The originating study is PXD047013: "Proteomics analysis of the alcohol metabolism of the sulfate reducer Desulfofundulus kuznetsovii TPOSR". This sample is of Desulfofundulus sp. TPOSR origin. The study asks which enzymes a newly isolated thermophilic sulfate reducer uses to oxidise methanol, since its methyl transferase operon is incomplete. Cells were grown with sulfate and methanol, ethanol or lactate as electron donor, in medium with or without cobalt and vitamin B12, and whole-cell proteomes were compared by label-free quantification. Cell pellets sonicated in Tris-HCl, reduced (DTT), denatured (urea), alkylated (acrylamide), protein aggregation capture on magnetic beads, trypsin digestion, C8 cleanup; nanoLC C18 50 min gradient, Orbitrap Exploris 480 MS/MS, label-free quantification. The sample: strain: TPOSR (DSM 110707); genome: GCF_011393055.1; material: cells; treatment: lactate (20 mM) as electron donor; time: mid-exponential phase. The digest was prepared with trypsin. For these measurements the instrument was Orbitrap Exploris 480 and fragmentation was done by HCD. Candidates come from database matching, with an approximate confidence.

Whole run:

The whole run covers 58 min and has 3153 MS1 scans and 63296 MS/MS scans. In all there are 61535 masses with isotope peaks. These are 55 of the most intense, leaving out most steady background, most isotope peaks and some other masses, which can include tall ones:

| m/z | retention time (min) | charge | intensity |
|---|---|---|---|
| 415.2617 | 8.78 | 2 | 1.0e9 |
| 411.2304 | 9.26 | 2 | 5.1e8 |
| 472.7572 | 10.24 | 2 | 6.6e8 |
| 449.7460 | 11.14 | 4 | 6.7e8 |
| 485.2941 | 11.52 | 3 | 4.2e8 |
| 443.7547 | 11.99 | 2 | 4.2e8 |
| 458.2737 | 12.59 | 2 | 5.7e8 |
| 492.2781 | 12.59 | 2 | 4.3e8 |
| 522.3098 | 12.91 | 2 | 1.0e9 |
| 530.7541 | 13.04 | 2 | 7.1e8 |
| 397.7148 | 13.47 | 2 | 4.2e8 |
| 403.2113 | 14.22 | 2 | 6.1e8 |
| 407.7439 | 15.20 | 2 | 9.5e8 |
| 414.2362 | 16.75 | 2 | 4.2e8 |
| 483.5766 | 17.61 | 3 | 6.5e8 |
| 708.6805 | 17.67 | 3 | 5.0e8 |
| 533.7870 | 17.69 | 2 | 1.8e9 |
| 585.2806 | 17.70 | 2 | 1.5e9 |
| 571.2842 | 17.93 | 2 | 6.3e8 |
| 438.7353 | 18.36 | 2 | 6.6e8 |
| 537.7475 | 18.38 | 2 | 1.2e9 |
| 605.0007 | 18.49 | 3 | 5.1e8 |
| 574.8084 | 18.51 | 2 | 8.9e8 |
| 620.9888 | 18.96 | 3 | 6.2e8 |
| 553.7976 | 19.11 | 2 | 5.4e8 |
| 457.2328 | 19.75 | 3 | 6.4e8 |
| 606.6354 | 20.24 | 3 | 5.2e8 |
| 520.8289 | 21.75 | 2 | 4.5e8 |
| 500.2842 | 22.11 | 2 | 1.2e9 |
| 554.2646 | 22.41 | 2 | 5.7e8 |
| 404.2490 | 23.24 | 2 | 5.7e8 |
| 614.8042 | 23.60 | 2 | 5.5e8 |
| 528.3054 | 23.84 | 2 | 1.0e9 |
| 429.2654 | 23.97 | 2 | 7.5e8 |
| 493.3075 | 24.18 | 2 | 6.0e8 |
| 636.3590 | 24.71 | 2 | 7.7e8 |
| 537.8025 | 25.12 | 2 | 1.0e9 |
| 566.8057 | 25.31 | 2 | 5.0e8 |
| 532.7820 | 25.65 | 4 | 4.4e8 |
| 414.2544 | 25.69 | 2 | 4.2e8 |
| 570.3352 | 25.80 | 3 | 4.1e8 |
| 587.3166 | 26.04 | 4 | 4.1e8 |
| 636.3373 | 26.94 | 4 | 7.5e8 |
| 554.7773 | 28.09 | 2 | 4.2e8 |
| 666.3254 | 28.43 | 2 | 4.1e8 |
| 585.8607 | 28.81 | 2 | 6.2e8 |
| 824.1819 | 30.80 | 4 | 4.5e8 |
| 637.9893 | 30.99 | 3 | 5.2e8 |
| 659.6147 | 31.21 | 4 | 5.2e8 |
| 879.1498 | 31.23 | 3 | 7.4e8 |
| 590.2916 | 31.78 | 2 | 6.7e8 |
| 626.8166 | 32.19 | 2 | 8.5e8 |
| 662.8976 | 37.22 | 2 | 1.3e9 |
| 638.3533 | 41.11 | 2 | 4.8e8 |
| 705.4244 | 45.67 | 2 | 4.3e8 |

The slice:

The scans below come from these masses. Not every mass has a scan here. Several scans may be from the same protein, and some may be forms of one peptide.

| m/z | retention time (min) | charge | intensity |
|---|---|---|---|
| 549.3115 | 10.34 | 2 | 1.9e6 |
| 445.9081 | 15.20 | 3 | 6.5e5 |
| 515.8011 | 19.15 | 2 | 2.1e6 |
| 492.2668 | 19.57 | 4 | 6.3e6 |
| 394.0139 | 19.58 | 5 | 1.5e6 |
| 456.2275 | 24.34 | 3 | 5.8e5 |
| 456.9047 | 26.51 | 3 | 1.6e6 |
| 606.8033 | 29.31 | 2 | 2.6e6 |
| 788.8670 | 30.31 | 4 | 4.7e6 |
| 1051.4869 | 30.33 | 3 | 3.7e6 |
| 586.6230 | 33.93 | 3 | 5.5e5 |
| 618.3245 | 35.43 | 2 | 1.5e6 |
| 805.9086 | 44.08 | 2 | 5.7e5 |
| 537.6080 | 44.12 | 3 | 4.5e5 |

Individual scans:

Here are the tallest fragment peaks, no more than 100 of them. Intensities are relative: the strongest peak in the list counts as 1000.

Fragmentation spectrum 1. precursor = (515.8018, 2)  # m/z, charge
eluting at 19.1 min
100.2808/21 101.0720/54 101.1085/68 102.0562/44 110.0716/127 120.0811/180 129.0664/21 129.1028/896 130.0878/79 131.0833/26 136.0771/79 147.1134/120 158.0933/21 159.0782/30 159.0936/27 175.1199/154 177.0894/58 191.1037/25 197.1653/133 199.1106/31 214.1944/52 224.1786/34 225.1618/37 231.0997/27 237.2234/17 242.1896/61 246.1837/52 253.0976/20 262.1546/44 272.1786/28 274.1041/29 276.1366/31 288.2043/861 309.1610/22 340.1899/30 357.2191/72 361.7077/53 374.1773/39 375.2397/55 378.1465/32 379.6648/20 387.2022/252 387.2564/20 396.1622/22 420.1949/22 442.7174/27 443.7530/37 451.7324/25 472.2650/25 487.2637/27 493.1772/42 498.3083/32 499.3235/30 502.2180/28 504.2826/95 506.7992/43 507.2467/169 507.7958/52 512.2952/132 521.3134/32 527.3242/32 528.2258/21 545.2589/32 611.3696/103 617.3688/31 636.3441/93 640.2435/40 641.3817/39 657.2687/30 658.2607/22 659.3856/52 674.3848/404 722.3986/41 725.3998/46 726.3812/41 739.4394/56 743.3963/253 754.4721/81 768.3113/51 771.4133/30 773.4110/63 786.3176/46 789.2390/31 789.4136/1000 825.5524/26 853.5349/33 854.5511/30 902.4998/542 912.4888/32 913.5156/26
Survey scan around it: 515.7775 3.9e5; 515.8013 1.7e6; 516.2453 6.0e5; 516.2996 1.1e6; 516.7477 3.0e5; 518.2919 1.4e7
Fragment annotation: y1 = 175.1199, y2 = 288.2043, y4 = 504.2826, y5 = 617.3688, y6 = 674.3848, y7 = 789.4136, y8 = 902.4998, b2 = 242.1896, b3 = 357.2191, b5 = 527.3242, b7 = 743.3963, y1-NH3 = 158.0933, y4-NH3 = 487.2637, y7-H2O = 771.4133, b2-H2O = 224.1786, b2-NH3 = 225.1618, b3-NH3 = 340.1899, b4-NH3^2 = 199.1106, b7-H2O = 725.3998, b7-NH3 = 726.3812, a1 = 101.1085, a2 = 214.1944, a5 = 499.3235, prec-H2O^2 = 506.7992
Top hit: KIDGITDLR
Probability: 99%
From: DNA gyrase subunit A (gyrA, A0A1M6D0Y0, Desulfofundulus thermosubterraneus)

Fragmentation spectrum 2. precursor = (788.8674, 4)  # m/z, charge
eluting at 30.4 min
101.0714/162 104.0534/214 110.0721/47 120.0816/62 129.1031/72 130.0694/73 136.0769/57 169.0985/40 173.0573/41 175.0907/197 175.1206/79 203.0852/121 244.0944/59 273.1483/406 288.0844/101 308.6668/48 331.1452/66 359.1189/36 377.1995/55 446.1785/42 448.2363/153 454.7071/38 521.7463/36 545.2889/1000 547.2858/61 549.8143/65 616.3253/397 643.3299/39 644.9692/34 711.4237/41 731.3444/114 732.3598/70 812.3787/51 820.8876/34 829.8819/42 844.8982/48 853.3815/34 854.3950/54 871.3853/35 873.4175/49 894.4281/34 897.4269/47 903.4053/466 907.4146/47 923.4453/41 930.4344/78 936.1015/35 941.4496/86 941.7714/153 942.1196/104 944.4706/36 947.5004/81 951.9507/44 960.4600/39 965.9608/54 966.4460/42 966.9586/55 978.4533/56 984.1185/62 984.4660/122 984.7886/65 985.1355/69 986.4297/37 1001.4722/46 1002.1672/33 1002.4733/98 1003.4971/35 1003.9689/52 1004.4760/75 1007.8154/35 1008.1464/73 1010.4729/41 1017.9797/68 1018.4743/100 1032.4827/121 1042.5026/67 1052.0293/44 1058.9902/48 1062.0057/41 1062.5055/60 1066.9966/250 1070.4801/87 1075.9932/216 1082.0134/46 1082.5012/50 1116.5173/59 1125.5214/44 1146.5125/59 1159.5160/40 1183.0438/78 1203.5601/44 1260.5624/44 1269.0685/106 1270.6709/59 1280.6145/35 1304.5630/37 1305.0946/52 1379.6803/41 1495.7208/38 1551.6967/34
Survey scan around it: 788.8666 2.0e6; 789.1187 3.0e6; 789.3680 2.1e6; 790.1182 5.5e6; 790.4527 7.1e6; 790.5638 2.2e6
Fragment annotation: y1 = 175.1206, y3 = 377.1995, y4 = 448.2363, y5 = 545.2889, y5^2 = 273.1483, y6 = 616.3253, y6^2 = 308.6668, y7 = 731.3444, y9 = 903.4053, y10 = 1002.4733, y12 = 1146.5125, y17^2 = 829.8819, y27^3 = 941.4496, y28^3 = 984.1185, y29^3 = 1007.8154, b2 = 203.0852, b3 = 331.1452, b4 = 446.1785, b8 = 907.4146, b9 = 1070.4801, b11 = 1280.6145, b12 = 1379.6803, b15^2 = 844.8982, b16^2 = 873.4175, b17^2 = 930.4344, b18^2 = 1003.9689, b19^2 = 1032.4827, b20^2 = 1075.9932, b21^2 = 1125.5214, b22^2 = 1183.0438, b24^2 = 1269.0685, y10-H2O = 984.4660, b20-H2O^2 = 1066.9966, b21-H2O^2 = 1116.5173, b24-NH3^2 = 1260.5624, a2 = 175.0907, AP internal = 169.0985, DG internal = 173.0573, QD internal = 244.0944, DGD internal = 288.0844, DGDA internal = 359.1189, Imm-Q = 101.0714, Imm-M = 104.0534, Imm-H = 110.0721, Imm-F = 120.0816, Imm-Y = 136.0769, b18^2 13C = 1004.4760, y29^3 13C = 1008.1464
Top hit: MAQDFASRYPLVDGHGNFGSVDGDAPAAMR
Probability: 99%
From: DNA gyrase subunit A (gyrA, A0A1M6D0Y0, Desulfofundulus thermosubterraneus)

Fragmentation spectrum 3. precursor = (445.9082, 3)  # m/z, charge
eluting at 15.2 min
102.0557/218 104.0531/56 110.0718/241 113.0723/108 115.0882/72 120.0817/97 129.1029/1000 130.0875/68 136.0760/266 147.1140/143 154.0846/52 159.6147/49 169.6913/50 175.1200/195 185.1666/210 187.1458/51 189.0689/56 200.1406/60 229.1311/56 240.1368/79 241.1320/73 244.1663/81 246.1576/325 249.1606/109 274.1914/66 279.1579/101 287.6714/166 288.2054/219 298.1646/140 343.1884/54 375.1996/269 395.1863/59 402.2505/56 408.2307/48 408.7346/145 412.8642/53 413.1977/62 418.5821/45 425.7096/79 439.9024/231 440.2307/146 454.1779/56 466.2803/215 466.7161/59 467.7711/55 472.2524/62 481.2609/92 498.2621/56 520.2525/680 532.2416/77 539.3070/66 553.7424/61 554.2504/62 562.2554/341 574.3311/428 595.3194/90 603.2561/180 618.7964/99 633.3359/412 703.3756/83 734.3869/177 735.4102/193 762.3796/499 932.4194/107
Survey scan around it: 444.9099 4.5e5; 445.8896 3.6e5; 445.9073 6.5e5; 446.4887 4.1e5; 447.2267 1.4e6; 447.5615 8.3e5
Fragment annotation: none made
Top hit: none found

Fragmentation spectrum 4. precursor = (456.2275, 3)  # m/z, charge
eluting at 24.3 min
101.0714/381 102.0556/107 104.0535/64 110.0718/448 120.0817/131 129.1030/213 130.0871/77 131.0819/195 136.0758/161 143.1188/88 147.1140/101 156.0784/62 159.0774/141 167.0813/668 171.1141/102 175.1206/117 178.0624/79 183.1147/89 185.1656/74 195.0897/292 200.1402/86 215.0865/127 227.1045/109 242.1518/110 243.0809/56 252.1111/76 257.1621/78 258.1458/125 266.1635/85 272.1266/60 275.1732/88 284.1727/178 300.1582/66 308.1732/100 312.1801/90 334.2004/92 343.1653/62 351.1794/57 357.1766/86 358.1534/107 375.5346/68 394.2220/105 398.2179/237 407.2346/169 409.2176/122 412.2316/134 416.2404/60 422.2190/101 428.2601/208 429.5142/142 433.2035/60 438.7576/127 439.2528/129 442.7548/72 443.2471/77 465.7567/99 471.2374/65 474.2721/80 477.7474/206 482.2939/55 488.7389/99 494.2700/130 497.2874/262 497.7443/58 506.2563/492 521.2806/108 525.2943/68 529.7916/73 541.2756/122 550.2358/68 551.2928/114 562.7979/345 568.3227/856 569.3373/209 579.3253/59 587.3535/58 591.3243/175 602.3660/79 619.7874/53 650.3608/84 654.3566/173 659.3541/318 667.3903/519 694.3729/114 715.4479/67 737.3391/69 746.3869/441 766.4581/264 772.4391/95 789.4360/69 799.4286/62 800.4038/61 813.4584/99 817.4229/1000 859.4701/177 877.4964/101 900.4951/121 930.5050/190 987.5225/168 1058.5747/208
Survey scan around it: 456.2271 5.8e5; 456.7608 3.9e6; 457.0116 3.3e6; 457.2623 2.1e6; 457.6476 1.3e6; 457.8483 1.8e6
Fragment annotation: y1 = 147.1140, y2 = 275.1732, y3 = 412.2316, y4 = 541.2756, y5 = 654.3566, y6 = 817.4229, y6^2 = 409.2176, y7^2 = 477.7474, y8^2 = 506.2563, y9^2 = 562.7979, y9^3 = 375.5346, b2 = 243.0809, y1-H2O = 129.1030, y1-NH3 = 130.0871, y2-H2O = 257.1621, y2-NH3 = 258.1458, y3-H2O = 394.2220, y6-NH3 = 800.4038, y8-NH3^2 = 497.7443, a2 = 215.0865, LGH internal = 308.1732, GHY internal = 358.1534, LGHY internal = 471.2374, Imm-Q = 101.0714, Imm-E = 102.0556, Imm-M = 104.0535, Imm-H = 110.0718, Imm-Y = 136.0758
Top hit: (pyro)-QMLGHYLEHQK
Probability: 99%
From: DNA gyrase subunit A (gyrA, A0A1M6D0Y0, Desulfofundulus thermosubterraneus)
Probable co-eluting peptide: ASLRYPEIQVVAVNHK, 4+, precursor 456.76. Ions: b2 = 159.0774, y2 = 284.1727, y3 = 398.2179, b4 = 428.2601, y4 = 497.2874, y5 = 568.3227, b5 = 591.3243, y6 = 667.3903, y7 = 766.4581, b8 = 930.5050, b9 = 1058.5747

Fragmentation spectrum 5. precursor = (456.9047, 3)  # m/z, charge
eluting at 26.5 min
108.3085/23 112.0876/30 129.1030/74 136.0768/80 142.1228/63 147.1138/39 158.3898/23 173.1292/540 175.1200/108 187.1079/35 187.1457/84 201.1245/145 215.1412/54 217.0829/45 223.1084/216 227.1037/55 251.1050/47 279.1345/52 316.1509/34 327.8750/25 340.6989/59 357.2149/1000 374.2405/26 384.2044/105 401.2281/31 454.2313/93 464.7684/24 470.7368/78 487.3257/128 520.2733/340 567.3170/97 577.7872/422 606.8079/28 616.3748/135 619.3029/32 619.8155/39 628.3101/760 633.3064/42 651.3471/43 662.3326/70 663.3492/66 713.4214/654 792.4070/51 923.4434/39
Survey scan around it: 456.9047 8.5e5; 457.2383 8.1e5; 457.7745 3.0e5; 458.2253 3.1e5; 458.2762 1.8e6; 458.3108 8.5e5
Fragment annotation: y1 = 175.1200, y5^2 = 340.6989, y7^2 = 470.7368, y8^2 = 520.2733, y9^2 = 577.7872, y10^2 = 628.3101, b2 = 215.1412, y3-NH3 = 401.2281, y6-NH3 = 792.4070, y7-NH3 = 923.4434, y10-H2O^2 = 619.3029, a2 = 187.1457, TDV internal = 316.1509, Imm-R-NH3 = 112.0876, Imm-Y = 136.0768
Top hit: ITDVMEYVSRR
Probability: 99%
From: Polymerase beta nucleotidyltransferase domain-containing protein (GFC01_03400, A0A6N7IMW2, Desulfofundulus thermobenzoicus)

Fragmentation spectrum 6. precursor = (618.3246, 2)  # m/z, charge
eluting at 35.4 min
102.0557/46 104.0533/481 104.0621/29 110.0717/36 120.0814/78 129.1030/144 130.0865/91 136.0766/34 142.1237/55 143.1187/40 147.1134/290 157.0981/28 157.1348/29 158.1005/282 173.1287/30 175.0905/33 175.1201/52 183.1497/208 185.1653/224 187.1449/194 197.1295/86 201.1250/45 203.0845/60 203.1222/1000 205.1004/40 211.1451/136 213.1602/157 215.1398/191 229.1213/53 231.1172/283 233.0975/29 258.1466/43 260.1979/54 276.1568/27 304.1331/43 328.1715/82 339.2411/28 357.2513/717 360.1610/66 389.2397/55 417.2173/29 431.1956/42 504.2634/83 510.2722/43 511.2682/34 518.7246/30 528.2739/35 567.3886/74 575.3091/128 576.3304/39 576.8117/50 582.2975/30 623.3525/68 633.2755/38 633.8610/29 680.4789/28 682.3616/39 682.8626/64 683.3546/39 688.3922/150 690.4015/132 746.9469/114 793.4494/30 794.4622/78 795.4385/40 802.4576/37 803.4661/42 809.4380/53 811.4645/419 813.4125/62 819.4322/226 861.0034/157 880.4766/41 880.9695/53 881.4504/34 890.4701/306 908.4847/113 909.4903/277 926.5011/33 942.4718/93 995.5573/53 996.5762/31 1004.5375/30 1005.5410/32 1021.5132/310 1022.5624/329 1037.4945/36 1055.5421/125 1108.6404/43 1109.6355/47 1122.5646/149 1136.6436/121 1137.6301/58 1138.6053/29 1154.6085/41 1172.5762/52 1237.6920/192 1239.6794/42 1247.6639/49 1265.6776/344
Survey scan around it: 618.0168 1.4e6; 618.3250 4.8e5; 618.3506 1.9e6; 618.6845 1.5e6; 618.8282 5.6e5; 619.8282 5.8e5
Fragment annotation: y1 = 147.1134, y2 = 276.1568, y3 = 389.2397, y4 = 504.2634, y5 = 575.3091, y6 = 688.3922, y7 = 819.4322, y8 = 890.4701, y9 = 1021.5132, y10 = 1122.5646, b2 = 215.1398, b4 = 417.2173, y1-H2O = 129.1030, y1-NH3 = 130.0865, y2-H2O = 258.1466, b2-H2O = 197.1295, b3-H2O = 328.1715, b9-H2O = 942.4718, a2 = 187.1449, TMA internal = 304.1331, MLAD internal = 431.1956, Imm-E = 102.0557, Imm-M = 104.0533
Top hit: ITMAMLADIEK
Probability: 99%
From: DNA gyrase subunit A (gyrA, A0A1M6D0Y0, Desulfofundulus thermosubterraneus)
Probable co-eluting peptide: MVELLDRGEELPIPIK, 3+, precursor 618.02. Ions: b2 = 231.1172, y2 = 260.1979, y3 = 357.2513, b3 = 360.1610, y5 = 567.3886, y6 = 680.4789

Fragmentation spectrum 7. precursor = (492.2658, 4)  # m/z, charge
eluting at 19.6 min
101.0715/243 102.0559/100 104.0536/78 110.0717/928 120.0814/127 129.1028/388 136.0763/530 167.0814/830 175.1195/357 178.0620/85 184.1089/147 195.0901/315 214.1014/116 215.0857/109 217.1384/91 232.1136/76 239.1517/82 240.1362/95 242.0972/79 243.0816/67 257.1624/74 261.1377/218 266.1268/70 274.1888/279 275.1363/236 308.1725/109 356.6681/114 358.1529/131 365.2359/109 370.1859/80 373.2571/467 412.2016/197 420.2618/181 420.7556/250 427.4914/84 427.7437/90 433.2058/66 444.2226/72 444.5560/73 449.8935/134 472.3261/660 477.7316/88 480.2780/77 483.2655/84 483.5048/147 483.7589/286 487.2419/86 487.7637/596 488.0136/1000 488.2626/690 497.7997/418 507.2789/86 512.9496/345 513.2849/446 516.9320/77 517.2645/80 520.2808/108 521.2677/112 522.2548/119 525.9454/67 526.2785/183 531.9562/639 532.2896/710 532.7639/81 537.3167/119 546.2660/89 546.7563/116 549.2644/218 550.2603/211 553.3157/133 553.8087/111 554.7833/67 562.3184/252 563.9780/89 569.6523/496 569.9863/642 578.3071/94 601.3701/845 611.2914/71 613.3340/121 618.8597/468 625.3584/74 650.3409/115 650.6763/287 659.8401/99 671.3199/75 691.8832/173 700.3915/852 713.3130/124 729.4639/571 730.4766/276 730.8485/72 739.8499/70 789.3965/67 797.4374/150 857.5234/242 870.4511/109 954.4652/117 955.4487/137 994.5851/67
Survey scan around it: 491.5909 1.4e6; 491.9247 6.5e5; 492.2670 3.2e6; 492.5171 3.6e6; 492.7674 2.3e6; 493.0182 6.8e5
Fragment annotation: y1 = 175.1195, y2 = 274.1888, y3 = 373.2571, y4 = 472.3261, y5 = 601.3701, y6 = 729.4639, y6^2 = 365.2359, y7 = 857.5234, y8 = 994.5851, y8^2 = 497.7997, y9^2 = 562.3184, y10^2 = 618.8597, y11^2 = 700.3915, y12^3 = 512.9496, y13^2 = 797.4374, y13^3 = 531.9562, y14^3 = 569.6523, y14^4 = 427.4914, y15^3 = 613.3340, y2-NH3 = 257.1624, y7-H2O^2 = 420.2618, y7-NH3^2 = 420.7556, y9-H2O^2 = 553.3157, y9-NH3^2 = 553.8087, y11-NH3^2 = 691.8832, b2-H2O = 242.0972, b2-NH3 = 243.0816, b4-H2O = 412.2016, b5-H2O = 549.2644, b5-H2O^2 = 275.1363, b6-NH3 = 713.3130, b6-H2O^2 = 356.6681, b8-H2O^2 = 477.7316, b9-H2O^2 = 546.2660, b9-NH3^2 = 546.7563, a1 = 101.0715, a2 = 232.1136, prec-H2O^4 = 487.7637, prec-NH3^4 = 488.0136, GH internal = 195.0901, HQ internal = 266.1268, LGH internal = 308.1725, GHY internal = 358.1529, Imm-E = 102.0559, Imm-M = 104.0536, Imm-H = 110.0717, Imm-Y = 136.0763, y14^4 13C = 427.7437, prec-NH3^4 13C = 488.2626, y12^3 13C = 513.2849, y13^3 13C = 532.2896, y14^3 13C = 569.9863
Top hit: QMLGHYLEHQKEVVVR
Probability: 99%
From: DNA gyrase subunit A (gyrA, A0A1M6D0Y0, Desulfofundulus thermosubterraneus)

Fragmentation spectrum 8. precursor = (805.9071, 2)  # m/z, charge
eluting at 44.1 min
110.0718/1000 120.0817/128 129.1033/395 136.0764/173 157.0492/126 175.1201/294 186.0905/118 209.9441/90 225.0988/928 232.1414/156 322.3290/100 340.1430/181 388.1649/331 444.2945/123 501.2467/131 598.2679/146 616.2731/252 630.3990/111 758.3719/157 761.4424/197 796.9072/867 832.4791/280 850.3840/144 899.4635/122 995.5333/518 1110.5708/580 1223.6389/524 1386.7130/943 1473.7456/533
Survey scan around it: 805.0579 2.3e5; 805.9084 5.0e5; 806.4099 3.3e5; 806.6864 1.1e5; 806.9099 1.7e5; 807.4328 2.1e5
Fragment annotation: y1 = 175.1201, y2 = 232.1414, y4 = 444.2945, y6 = 630.3990, y7 = 761.4424, y8 = 832.4791, y9 = 995.5333, y10 = 1110.5708, y11 = 1223.6389, y12 = 1386.7130, y13 = 1473.7456, b2 = 225.0988, b3 = 388.1649, b4 = 501.2467, b5 = 616.2731, b7 = 850.3840, b5-H2O = 598.2679, prec-H2O^2 = 796.9072, Imm-H = 110.0718, Imm-Y = 136.0764
Top hit: HSYLDYAMSVIVGR
Probability: 99%
From: DNA gyrase subunit A (gyrA, A0A1M6D0Y0, Desulfofundulus thermosubterraneus)

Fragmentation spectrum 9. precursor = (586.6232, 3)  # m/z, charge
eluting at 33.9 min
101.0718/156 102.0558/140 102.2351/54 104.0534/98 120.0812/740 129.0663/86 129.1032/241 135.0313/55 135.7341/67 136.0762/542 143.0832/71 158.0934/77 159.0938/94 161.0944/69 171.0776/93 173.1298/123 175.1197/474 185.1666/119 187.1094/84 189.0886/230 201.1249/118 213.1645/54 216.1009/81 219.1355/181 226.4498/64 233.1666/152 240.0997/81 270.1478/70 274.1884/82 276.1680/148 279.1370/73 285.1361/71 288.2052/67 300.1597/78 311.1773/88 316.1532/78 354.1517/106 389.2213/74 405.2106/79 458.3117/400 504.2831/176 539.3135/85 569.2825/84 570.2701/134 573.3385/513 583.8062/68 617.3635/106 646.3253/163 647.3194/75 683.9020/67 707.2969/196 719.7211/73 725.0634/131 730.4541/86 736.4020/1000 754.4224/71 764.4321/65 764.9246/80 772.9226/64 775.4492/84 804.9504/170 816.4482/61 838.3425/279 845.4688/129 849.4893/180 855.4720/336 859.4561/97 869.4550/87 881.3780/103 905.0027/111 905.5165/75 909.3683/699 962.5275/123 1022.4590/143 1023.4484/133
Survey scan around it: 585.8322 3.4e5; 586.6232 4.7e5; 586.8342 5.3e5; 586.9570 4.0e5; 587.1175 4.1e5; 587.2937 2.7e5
Fragment annotation: y1 = 175.1197, y2 = 274.1884, y4 = 458.3117, y5 = 573.3385, y6 = 736.4020, y7 = 849.4893, b2 = 285.1361, b7 = 838.3425, b8 = 909.3683, b9 = 1022.4590, y1-NH3 = 158.0934, a8 = 881.3780, DAL internal = 300.1597, Imm-M = 104.0534, Imm-F = 120.0812, Imm-Y = 136.0762
Top hit: FHPHGDM(ox)AIYDALVR
Probability: 75%
Next best: FHPH(ox)GDMAIYDALVR (15%); FHP(ox)HGDMAIYDALVR (5%)
From: DNA gyrase subunit A (gyrA, A0A1M6D0Y0, Desulfofundulus thermosubterraneus)

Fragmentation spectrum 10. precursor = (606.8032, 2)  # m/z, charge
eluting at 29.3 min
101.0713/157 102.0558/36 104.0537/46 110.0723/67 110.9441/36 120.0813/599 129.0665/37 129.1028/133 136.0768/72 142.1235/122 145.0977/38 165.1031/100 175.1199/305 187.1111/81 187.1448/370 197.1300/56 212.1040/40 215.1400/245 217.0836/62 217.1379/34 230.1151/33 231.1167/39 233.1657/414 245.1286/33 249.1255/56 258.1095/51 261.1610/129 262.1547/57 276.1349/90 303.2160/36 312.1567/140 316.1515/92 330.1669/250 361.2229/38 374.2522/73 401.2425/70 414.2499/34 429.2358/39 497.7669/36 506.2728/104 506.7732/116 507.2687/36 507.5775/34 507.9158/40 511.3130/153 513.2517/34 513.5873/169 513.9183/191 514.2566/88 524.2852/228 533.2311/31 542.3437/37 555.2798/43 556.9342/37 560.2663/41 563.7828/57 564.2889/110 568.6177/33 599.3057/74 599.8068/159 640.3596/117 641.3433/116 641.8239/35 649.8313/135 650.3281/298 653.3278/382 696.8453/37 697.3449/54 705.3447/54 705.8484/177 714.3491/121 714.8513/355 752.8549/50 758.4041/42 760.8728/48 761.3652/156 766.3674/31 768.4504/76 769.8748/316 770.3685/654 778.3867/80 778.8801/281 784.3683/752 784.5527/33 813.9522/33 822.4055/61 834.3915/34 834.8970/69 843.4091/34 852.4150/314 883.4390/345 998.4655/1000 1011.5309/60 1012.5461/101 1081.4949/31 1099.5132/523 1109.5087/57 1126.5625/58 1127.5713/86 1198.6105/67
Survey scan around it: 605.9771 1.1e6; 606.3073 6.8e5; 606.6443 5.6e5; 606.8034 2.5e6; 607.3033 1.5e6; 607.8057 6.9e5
Fragment annotation: y1 = 175.1199, y2 = 262.1547, y3 = 361.2229, y4 = 524.2852, y5 = 653.3278, y6 = 784.3683, y7 = 883.4390, y8 = 998.4655, y9 = 1099.5132, b2 = 215.1400, b3 = 330.1669, b4 = 429.2358, y2-NH3 = 245.1286, y4-H2O = 506.2728, y9-H2O = 1081.4949, b2-H2O = 197.1300, b3-H2O = 312.1567, a2 = 187.1448, a4 = 401.2425, TDV internal = 316.1515, Imm-E = 102.0558, Imm-M = 104.0537, Imm-Y = 136.0768
Top hit: ITDVMEYVSR
Probability: 99%
From: Polymerase beta nucleotidyltransferase domain-containing protein (GFC01_03400, A0A6N7IMW2, Desulfofundulus thermobenzoicus)

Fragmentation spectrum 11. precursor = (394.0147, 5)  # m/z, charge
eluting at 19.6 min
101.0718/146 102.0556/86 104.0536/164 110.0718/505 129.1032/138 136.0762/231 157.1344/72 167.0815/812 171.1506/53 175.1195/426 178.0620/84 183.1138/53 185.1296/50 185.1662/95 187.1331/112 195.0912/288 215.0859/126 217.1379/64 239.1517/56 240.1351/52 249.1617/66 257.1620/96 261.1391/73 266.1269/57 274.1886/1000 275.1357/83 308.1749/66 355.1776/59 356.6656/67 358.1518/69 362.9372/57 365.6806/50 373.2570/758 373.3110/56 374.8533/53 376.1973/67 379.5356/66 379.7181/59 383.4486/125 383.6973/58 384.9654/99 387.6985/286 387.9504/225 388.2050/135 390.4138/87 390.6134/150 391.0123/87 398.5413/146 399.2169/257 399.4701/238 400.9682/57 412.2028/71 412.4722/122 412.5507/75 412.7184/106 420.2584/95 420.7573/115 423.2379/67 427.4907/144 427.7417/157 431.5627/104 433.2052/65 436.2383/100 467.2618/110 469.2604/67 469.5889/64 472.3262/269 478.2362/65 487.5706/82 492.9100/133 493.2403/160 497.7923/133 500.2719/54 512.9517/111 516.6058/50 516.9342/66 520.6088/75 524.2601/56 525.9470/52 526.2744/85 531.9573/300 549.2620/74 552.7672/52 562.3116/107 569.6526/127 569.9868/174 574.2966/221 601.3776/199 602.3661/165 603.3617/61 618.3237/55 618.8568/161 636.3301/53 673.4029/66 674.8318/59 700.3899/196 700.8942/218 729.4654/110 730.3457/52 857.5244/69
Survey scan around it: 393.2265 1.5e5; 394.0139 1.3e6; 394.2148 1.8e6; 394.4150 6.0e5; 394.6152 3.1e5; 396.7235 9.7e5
Same neutral mass as scan 7, in a different charge state and at about the same time. Shared peaks include that scan's y7, y8^2, y9^2, y10^2, y11^2, y12^3, y13^3 and y14^3.
Fragment annotation: y1 = 175.1195, y2 = 274.1886, y3 = 373.2570, y3^2 = 187.1331, y4 = 472.3262, y5 = 601.3776, y6 = 729.4654, y7 = 857.5244, y8^2 = 497.7923, y9^2 = 562.3116, y10^2 = 618.8568, y11^2 = 700.3899, y11^3 = 467.2618, y12^3 = 512.9517, y13^3 = 531.9573, y14^3 = 569.6526, b6 = 730.3457, y2-NH3 = 257.1620, y7-H2O^2 = 420.2584, y7-NH3^2 = 420.7573, b3-H2O = 355.1776, b4-H2O = 412.2028, b5-H2O = 549.2620, b5-H2O^2 = 275.1357, b6-H2O^2 = 356.6656, b11-NH3^2 = 674.8318, a1 = 101.0718, prec-H2O^5 = 390.4138, prec-NH3^5 = 390.6134, HQ internal = 266.1269, LGH internal = 308.1749, GHY internal = 358.1518, Imm-E = 102.0556, Imm-M = 104.0536, Imm-H = 110.0718, Imm-Y = 136.0762, y14^3 13C = 569.9868, y11^2 13C = 700.8942
Top hit: QMLGHYLEHQKEVVVR
Probability: 99%
From: DNA gyrase subunit A (gyrA, A0A1M6D0Y0, Desulfofundulus thermosubterraneus)

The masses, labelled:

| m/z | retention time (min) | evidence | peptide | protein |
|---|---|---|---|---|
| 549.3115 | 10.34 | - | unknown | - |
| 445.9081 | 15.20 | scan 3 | unknown | - |
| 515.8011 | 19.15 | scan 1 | KIDGITDLR | gyrA |
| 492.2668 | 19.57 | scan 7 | QMLGHYLEHQKEVVVR | gyrA |
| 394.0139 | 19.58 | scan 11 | QMLGHYLEHQKEVVVR | gyrA |
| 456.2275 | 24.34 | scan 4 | (pyro)-QMLGHYLEHQK | gyrA |
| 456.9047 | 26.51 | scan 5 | ITDVMEYVSRR | Polymerase beta nucleotidyltransferase domain-containing protein (A0A6N7IMW2) |
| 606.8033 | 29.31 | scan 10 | ITDVMEYVSR | Polymerase beta nucleotidyltransferase domain-containing protein (A0A6N7IMW2) |
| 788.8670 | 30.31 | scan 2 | MAQDFASRYPLVDGHGNFGSVDGDAPAAMR | gyrA |
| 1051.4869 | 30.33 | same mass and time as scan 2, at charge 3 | MAQDFASRYPLVDGHGNFGSVDGDAPAAMR | gyrA |
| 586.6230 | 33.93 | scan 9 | FHPHGDM(ox)AIYDALVR (site uncertain) | gyrA |
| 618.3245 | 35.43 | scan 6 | ITMAMLADIEK | gyrA |
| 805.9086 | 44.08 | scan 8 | HSYLDYAMSVIVGR | gyrA |
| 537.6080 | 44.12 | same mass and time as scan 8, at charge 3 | HSYLDYAMSVIVGR | gyrA |

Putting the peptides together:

- Scans 1, 2, 4, 6, 7, 8, 9 and 11: 7 peptides of DNA gyrase subunit A (gyrA, A0A1M6D0Y0, Desulfofundulus thermosubterraneus). These scans cover residues 20-33, 78-122, 131-141, 285-293 and 349-364 of its 809 residues.
- Scans 5 and 10: 2 peptides of Polymerase beta nucleotidyltransferase domain-containing protein (GFC01_03400, A0A6N7IMW2, Desulfofundulus thermobenzoicus). These scans cover residues 112-122 of its 148 residues.